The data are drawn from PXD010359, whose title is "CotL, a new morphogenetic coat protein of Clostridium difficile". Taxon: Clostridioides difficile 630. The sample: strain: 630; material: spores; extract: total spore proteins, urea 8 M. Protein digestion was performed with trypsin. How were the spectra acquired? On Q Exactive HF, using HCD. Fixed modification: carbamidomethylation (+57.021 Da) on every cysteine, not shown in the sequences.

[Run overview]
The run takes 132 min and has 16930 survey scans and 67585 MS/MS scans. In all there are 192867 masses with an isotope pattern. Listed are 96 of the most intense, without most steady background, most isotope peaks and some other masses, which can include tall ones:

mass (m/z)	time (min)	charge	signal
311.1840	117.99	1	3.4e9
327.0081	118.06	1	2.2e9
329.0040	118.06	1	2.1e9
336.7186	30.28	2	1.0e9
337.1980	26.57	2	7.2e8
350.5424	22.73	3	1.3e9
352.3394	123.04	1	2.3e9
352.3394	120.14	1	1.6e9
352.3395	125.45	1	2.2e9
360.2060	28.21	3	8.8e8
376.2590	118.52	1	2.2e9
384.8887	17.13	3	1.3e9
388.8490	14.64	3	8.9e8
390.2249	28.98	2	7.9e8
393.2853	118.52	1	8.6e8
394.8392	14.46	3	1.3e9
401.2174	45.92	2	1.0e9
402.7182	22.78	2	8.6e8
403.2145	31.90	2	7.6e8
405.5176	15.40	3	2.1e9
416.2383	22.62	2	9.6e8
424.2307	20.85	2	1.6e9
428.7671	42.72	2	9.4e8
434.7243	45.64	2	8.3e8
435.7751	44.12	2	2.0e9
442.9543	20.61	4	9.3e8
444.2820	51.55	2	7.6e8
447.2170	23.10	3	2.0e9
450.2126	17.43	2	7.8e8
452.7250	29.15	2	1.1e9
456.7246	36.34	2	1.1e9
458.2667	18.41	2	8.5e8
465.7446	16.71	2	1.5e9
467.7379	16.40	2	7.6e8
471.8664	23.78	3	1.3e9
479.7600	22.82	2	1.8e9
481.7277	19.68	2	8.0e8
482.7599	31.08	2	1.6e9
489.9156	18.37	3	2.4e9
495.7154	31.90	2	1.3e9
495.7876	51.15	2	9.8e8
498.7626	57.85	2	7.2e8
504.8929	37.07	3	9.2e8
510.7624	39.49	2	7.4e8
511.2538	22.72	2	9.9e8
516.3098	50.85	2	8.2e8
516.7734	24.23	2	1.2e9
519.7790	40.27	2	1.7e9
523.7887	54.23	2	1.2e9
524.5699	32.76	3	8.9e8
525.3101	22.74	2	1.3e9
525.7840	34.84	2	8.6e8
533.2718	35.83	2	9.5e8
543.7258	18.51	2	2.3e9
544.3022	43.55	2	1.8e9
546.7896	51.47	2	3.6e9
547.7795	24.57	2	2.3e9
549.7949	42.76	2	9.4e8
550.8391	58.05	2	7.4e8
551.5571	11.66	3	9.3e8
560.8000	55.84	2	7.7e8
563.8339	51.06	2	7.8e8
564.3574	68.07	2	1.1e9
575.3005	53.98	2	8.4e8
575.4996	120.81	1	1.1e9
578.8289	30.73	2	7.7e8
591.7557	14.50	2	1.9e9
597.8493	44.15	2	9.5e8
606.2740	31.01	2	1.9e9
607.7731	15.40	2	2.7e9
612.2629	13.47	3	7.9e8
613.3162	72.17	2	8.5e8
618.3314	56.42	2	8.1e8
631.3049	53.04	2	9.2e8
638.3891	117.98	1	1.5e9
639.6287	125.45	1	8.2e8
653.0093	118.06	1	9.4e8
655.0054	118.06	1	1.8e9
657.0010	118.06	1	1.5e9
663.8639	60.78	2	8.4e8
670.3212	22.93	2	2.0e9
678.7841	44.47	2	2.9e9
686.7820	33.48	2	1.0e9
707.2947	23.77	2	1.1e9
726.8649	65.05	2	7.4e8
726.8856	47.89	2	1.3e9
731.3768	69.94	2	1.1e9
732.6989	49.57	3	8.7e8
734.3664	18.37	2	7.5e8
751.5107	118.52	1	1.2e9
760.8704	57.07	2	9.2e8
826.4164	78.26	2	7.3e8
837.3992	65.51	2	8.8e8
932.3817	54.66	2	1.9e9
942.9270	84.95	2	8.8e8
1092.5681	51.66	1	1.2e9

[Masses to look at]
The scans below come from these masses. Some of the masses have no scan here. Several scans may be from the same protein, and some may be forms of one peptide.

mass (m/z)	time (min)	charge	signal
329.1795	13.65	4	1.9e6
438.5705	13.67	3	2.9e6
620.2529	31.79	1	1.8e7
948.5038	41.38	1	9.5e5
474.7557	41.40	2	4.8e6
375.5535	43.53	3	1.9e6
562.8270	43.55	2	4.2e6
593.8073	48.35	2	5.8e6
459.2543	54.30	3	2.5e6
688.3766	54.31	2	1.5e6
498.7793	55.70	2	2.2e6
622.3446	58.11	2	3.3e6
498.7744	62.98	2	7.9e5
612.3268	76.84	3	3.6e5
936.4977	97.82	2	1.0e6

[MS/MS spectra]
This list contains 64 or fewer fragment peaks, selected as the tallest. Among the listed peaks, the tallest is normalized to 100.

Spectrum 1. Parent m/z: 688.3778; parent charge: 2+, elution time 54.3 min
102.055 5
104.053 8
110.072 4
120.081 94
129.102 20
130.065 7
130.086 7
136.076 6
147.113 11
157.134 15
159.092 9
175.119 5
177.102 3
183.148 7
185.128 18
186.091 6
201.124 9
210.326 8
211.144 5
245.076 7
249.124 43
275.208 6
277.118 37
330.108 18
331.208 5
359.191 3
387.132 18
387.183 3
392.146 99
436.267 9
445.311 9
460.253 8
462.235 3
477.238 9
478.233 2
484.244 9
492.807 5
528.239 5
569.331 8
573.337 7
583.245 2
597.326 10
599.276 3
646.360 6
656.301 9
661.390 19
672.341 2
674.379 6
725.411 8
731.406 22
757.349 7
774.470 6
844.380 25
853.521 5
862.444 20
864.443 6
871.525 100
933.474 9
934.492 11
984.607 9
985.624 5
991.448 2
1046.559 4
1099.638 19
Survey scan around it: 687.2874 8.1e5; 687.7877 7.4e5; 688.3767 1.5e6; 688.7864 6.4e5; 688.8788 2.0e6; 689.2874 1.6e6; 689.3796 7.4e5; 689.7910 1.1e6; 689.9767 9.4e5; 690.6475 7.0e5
Suggested sequence: FEDLPISEGIKK - high
Ion assignments:
871.525: y8
392.146: b3
120.081: immonium F
249.124: a2
277.118: b2
129.102: y1-H2O
661.390: y6
1099.638: y10
147.113: y1
597.326: int PISEGI
445.311: y4
984.607: y9
436.267: y8(2+)
201.124: int IS
183.148: int LP-CO
245.076: int ED
130.086: y1-NH3
275.208: y2
774.470: y7
211.144: int LP
853.521: y8-H2O
492.807: y9(2+)
102.055: immonium E

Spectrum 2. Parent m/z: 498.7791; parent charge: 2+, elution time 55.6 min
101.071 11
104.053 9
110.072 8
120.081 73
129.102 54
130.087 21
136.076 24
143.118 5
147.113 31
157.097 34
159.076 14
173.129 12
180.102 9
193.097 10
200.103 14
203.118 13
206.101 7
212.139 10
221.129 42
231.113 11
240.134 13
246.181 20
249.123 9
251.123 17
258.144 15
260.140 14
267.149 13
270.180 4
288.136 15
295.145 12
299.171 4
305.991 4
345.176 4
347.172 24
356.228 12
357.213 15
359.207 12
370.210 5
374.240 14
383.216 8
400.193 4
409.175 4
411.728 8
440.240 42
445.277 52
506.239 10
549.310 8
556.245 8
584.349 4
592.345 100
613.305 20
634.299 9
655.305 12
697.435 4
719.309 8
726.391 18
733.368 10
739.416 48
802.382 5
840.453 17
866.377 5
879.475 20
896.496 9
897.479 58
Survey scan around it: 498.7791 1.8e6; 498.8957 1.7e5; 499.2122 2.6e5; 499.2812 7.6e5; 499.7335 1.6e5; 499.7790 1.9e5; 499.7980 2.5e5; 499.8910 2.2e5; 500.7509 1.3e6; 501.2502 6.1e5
Suggested sequence: VGTFFAQVK - high
Ion assignments:
592.345: y5
120.081: immonium F
897.479: y8
129.102: a2
445.277: y4
739.416: y6
221.129: int TF-CO
440.240: y8-H2O(2+)
157.097: b2
147.113: y1
347.172: int FAQ
130.087: y1-NH3
879.475: y8-H2O
246.181: y2
840.453: y7
258.144: b3
357.213: y3-NH3
200.103: int AQ
159.076: int GT
374.240: y3
240.134: b3-H2O
267.149: int FF-CO
295.145: int FF
356.228: y3-H2O
231.113: int TF-H2O
101.071: immonium Q
733.368: b7-H2O
249.123: int TF
411.728: y7-H2O(2+)
370.210: y6(2+)
299.171: int AQV

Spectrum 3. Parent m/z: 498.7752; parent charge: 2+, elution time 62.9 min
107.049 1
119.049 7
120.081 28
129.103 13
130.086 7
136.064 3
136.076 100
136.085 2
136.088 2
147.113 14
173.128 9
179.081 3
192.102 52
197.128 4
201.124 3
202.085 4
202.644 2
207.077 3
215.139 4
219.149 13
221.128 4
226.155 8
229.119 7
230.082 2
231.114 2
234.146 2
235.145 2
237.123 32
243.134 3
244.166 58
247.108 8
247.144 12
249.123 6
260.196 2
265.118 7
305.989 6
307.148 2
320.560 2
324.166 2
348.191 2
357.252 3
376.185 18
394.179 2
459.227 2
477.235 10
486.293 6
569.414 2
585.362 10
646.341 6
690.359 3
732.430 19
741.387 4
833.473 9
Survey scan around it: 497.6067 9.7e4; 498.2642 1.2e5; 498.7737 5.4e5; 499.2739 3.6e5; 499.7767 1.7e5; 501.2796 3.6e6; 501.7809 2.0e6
Suggested sequence: YTFVEIPK - high
Ion assignments:
136.076: immonium Y
244.166: y2
237.123: a2
120.081: immonium F
732.430: y6
376.185: int FVE
147.113: y1
129.103: y1-H2O
219.149: int FV-CO
247.144: int FV
477.235: int TFVE
585.362: y5
833.473: y7
247.108: b2-H2O
226.155: y2-H2O
130.086: y1-NH3
229.119: int VE
265.118: b2
486.293: y4
249.123: int TF
215.139: int EI-CO
221.128: int TF-CO
357.252: y3
201.124: int VE-CO
243.134: int EI
394.179: b3-H2O
231.114: int TF-H2O
348.191: int TFV

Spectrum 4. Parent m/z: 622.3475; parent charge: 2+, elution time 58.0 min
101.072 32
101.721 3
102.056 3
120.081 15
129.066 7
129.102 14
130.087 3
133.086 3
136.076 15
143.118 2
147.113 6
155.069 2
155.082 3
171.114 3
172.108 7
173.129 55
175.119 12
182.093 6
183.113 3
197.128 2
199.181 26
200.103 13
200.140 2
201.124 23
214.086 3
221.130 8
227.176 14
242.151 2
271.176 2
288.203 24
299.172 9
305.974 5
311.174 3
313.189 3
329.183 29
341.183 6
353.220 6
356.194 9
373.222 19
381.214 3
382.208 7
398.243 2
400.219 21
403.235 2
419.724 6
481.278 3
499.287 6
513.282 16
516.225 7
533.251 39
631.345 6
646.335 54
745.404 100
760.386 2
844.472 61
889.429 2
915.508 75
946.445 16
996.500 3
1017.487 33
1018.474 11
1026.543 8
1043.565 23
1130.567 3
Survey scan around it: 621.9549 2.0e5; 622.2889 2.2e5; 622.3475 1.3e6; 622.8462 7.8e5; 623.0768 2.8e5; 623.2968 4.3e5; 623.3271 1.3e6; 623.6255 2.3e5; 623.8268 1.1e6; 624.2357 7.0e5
Suggested sequence: SLQAVVLCPTR - high
Ion assignments:
745.404: y6
915.508: y8
844.472: y7
173.129: a2
646.335: y5
533.251: y4
101.072: immonium Q
329.183: b3
1043.565: y9
201.124: b2
400.219: b4
373.222: y3
513.282: y9-H2O(2+)
200.103: int QA
175.119: y1
356.194: y3-NH3
299.172: int QAV
1026.543: y9-NH3
382.208: b4-H2O
172.108: int QA-CO
516.225: y4-NH3
499.287: b5
313.189: int LQA
481.278: b5-H2O
171.114: int AV
311.174: b3-H2O
183.113: b2-H2O
242.151: int LQ
143.118: int AV-CO
398.243: int QAVV

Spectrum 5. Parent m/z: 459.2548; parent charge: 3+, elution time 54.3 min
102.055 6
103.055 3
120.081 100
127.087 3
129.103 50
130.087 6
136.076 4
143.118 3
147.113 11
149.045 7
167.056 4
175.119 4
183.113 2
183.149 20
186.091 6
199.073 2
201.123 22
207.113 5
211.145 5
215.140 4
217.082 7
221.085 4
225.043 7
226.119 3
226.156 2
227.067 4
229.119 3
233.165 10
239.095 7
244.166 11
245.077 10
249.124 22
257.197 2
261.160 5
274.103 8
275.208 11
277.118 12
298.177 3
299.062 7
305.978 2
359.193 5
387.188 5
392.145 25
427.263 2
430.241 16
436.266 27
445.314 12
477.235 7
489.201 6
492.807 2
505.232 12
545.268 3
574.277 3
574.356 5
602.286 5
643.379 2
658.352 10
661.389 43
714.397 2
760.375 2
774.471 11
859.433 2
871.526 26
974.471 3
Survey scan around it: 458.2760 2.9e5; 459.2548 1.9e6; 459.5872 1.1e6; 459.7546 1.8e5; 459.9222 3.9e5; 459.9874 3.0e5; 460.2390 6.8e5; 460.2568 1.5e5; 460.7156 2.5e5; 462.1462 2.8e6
Same neutral mass as scan 1, in a different charge state and at about the same time. Shared peaks include that scan's y1, y2, y4, y6, y7, y8, y8(2+) and y9(2+).
Suggested sequence: FEDLPISEGIKK - high
Ion assignments:
120.081: immonium F
129.103: y1-H2O
661.389: y6
436.266: y8(2+)
871.526: y8
392.145: b3
249.124: a2
201.123: int IS
183.149: int LP-CO
445.314: y4
277.118: b2
505.232: b4
774.471: y7
275.208: y2
147.113: y1
245.077: int ED
274.103: int SEG
477.235: a4
217.082: int SE
130.087: y1-NH3
102.055: immonium E
574.356: y5
602.286: b5
211.145: int LP
387.188: int ISEG
227.067: int ED-H2O
229.119: int DL
298.177: int PIS
257.197: y2-H2O
427.263: y8-H2O(2+)
492.807: y9(2+)
199.073: int SE-H2O
183.113: int IS-H2O
643.379: y6-H2O

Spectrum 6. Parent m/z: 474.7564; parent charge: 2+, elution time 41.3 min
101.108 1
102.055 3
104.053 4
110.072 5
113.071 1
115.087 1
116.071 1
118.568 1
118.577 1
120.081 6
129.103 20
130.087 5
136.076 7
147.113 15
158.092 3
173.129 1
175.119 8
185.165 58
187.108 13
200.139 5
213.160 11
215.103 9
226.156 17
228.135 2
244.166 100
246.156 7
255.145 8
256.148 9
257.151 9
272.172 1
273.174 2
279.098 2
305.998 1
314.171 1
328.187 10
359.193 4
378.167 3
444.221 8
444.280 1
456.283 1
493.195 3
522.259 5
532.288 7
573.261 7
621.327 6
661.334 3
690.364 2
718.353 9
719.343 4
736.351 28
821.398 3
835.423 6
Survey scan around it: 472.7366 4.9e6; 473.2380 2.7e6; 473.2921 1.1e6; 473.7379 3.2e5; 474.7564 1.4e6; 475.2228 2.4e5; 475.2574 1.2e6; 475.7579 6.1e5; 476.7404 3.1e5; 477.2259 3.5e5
Suggested sequence: LVDVYDPK - high
Ion assignments:
244.166: y2
185.165: a2
736.351: y6
129.103: y1-H2O
226.156: y2-H2O
147.113: y1
187.108: int VD-CO
213.160: b2
328.187: b3
215.103: int VD
136.076: immonium Y
621.327: y5
835.423: y7
130.087: y1-NH3
522.259: y4
359.193: y3
378.167: int DVY
493.195: int DVYD
279.098: int YD
101.108: immonium K
314.171: int VDV

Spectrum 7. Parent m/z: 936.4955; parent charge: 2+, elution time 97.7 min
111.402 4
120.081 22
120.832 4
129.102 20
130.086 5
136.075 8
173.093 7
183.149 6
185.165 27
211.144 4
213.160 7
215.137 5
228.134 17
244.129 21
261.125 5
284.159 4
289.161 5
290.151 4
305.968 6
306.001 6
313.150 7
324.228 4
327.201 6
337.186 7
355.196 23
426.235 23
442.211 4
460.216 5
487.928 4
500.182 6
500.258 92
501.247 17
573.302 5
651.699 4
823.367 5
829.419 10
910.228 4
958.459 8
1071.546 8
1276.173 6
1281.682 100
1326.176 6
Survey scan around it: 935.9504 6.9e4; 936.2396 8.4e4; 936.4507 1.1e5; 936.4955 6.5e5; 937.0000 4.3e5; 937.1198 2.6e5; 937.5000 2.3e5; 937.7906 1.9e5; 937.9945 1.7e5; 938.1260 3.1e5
Suggested sequence: TAAFSIPILETIDPNNR - high
Ion assignments:
1281.682: y11
500.258: y4
120.081: immonium F
244.129: b3
829.419: y7
958.459: y8
1071.546: y9
173.093: b2
183.149: int IP-CO
460.216: b5-H2O
573.302: b6-H2O
289.161: y2
215.137: int TI
324.228: int IPI
290.151: int AAF
211.144: int IP

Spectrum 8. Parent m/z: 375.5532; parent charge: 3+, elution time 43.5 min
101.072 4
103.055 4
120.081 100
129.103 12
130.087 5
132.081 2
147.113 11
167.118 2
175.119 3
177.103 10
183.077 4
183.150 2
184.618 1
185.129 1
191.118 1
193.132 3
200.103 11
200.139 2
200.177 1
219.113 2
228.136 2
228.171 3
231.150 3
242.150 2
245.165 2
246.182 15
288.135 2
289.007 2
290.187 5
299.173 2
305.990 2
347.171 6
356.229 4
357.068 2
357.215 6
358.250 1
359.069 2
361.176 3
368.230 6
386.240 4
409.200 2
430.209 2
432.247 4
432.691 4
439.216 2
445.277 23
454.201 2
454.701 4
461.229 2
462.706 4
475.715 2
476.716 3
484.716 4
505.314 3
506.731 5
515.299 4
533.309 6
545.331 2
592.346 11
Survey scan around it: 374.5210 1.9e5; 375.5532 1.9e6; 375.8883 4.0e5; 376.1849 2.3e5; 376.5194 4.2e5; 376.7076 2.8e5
Relative to scan 2, this peptide measures about 128.09 Da heavier. The peaks in common include that scan's y1, y2, y4 and y5. Shifted by that mass: that scan's b3 to 386.240 (b4 here).
Suggested sequence: KVGTFFAQVK - high
Ion assignments:
120.081: immonium F
445.277: y4
246.182: y2
129.103: y1-H2O
200.103: int AQ
147.113: y1
592.346: y5
357.215: y3-NH3
533.309: b5
347.171: int FAQ
368.230: b4-H2O
130.087: y1-NH3
101.072: immonium Q
356.229: y3-H2O
515.299: b5-H2O
386.240: b4
505.314: a5
228.171: b2
299.173: int AQV
200.139: int QV-CO
219.113: int FA
228.136: int QV
200.177: a2
184.618: b4-H2O(2+)
191.118: int FA-CO

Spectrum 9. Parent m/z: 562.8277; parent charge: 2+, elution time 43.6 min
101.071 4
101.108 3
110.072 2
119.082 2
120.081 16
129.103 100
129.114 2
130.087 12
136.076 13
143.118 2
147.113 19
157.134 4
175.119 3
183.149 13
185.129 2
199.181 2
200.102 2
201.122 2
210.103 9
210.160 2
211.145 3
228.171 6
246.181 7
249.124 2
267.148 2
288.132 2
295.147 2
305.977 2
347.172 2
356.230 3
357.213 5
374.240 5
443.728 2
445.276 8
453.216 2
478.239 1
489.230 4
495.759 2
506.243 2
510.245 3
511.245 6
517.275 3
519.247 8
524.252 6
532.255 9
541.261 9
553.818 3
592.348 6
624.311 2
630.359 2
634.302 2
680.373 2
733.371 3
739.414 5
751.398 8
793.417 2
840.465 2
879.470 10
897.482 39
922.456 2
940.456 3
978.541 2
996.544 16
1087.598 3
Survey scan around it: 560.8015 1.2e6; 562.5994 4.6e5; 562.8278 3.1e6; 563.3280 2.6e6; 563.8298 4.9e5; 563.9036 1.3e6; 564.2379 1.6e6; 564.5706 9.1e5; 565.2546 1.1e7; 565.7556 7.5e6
The same neutral mass as scan 8, in a different charge state and at about the same time. Recurring here: that scan's b2, y1, y2, y4 and y5.
Suggested sequence: KVGTFFAQVK - high
Ion assignments:
129.103: y1-H2O
897.482: y8
147.113: y1
996.544: y9
120.081: immonium F
130.087: y1-NH3
879.470: b8
445.276: y4
246.181: y2
228.171: b2
592.348: y5
357.213: y3-NH3
739.414: y6
374.240: y3
101.071: immonium Q
101.108: a1
211.145: b2-NH3
356.230: y3-H2O
553.818: precursor-H2O(2+)
347.172: int FAQ
840.465: y7
210.160: b2-H2O
680.373: b6
978.541: b9
453.216: int GTFF

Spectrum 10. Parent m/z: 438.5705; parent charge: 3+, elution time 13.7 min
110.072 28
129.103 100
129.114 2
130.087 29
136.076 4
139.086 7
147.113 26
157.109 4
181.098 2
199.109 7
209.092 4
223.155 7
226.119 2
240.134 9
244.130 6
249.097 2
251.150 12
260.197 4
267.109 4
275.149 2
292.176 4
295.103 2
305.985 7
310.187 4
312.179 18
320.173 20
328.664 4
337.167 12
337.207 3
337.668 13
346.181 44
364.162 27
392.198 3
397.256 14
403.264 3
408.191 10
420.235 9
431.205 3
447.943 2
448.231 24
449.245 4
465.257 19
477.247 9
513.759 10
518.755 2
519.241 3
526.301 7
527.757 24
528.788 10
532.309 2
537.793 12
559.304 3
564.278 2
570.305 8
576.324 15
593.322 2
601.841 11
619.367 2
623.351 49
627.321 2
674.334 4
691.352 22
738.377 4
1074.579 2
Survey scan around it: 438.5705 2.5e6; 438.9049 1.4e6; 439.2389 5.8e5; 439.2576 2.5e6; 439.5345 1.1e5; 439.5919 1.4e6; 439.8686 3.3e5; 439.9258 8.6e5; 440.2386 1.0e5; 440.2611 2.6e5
Suggested sequence: RYQKDPEHIK - high
Ion assignments:
129.103: y1-H2O
623.351: y5
346.181: b5(2+)
130.087: y1-NH3
110.072: immonium H
364.162: int PEH
147.113: y1
527.757: b8(2+)
448.231: b3
691.352: b5
320.173: b2
312.179: y5(2+)
576.324: b4
397.256: y3
337.668: b5-NH3(2+)
251.150: int HI
477.247: int PEHI
420.235: a3
526.301: y4
223.155: int HI-CO
244.130: int KD
292.176: a2
136.076: immonium Y
260.197: y2
738.377: y6
267.109: int EH
431.205: b3-NH3
519.241: b8-NH3(2+)
559.304: b4-NH3
518.755: b8-H2O(2+)
129.114: a1
249.097: int EH-H2O

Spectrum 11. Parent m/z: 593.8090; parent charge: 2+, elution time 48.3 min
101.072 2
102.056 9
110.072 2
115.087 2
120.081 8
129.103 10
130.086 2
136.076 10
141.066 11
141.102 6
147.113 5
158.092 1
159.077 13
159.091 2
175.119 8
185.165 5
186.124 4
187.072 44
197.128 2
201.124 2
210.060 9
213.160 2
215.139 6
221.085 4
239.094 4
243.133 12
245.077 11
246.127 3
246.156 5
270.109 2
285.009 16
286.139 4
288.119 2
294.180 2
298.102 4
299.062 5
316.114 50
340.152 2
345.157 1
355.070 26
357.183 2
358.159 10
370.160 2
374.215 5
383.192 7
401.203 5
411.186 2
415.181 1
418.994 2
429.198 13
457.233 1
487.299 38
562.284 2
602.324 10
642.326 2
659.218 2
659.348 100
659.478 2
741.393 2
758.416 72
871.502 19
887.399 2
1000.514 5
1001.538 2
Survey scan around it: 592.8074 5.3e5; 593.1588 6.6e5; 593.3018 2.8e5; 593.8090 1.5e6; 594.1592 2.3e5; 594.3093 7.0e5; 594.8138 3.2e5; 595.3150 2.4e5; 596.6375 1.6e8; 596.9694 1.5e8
Suggested sequence: ADELVGDLQAR - high
Ion assignments:
659.348: y6
758.416: y7
316.114: b3
187.072: b2
487.299: y4
871.502: y8
429.198: b4
159.077: a2
243.133: int EL
245.077: int DE
602.324: y5
358.159: int DEL
102.056: immonium E
175.119: y1
215.139: int EL-CO
246.156: y2
401.203: a4
374.215: y3
185.165: int LV-CO
298.102: b3-H2O
286.139: int GDL
288.119: a3
642.326: y6-NH3
213.160: int LV
340.152: int DEL-H2O
741.393: y7-NH3
411.186: b4-H2O
101.072: immonium Q
457.233: int DELV
158.092: y1-NH3

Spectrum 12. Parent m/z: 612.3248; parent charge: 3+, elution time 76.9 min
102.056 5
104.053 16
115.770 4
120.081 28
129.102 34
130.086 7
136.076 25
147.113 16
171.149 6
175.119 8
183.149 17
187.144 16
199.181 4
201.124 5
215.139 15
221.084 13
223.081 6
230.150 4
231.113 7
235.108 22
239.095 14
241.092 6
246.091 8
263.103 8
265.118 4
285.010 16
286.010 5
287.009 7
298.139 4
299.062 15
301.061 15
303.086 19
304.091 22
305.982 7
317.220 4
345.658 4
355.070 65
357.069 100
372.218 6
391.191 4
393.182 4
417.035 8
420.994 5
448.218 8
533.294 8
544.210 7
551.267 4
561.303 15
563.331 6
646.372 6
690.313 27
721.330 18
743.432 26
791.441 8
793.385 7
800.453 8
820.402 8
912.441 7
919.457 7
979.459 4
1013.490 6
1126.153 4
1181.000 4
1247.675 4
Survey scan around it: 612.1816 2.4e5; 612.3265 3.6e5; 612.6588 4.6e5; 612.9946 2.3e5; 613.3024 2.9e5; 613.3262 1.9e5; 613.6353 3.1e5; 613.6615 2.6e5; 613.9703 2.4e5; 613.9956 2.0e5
Suggested sequence: MNITKFEDLPISEGIK - high
Ion assignments:
129.102: y1-H2O
120.081: immonium F
743.432: y7
147.113: y1
104.053: immonium M
246.091: b2
533.294: y5
130.086: y1-NH3
646.372: y6
372.218: y7(2+)
102.056: immonium E
317.220: y3
1247.675: y11
979.459: b8

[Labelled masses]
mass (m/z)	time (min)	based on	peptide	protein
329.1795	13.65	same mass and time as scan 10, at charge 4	RYQKDPEHIK	ATP-dependent RNA helicase CshA (Q189V7)
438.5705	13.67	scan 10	RYQKDPEHIK	ATP-dependent RNA helicase CshA (Q189V7)
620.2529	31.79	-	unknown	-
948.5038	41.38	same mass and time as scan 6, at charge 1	LVDVYDPK	ATP-dependent RNA helicase CshA (Q189V7)
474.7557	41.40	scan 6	LVDVYDPK	ATP-dependent RNA helicase CshA (Q189V7)
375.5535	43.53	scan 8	KVGTFFAQVK	ATP-dependent RNA helicase CshA (Q189V7)
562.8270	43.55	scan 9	KVGTFFAQVK	ATP-dependent RNA helicase CshA (Q189V7)
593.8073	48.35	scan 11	ADELVGDLQAR	ATP-dependent RNA helicase CshA (Q189V7)
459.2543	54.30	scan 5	FEDLPISEGIKK	ATP-dependent RNA helicase CshA (Q189V7)
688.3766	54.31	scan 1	FEDLPISEGIKK	ATP-dependent RNA helicase CshA (Q189V7)
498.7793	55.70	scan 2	VGTFFAQVK	ATP-dependent RNA helicase CshA (Q189V7)
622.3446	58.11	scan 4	SLQAVVLCPTR	ATP-dependent RNA helicase CshA (Q189V7)
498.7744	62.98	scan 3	YTFVEIPK	ATP-dependent RNA helicase CshA (Q189V7)
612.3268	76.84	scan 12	MNITKFEDLPISEGIK	ATP-dependent RNA helicase CshA (Q189V7)
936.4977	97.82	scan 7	TAAFSIPILETIDPNNR	ATP-dependent RNA helicase CshA (Q189V7)

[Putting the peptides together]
- Scans 1, 2, 3, 4, 5, 6, 7, 8, 9, 10, 11 and 12: 10 peptides of ATP-dependent RNA helicase CshA (CD630_07610, Q189V7). These scans cover residues 1-17, 55-82, 198-207, 237-244, 256-266, 381-390 and 500-507 of its 537 residues.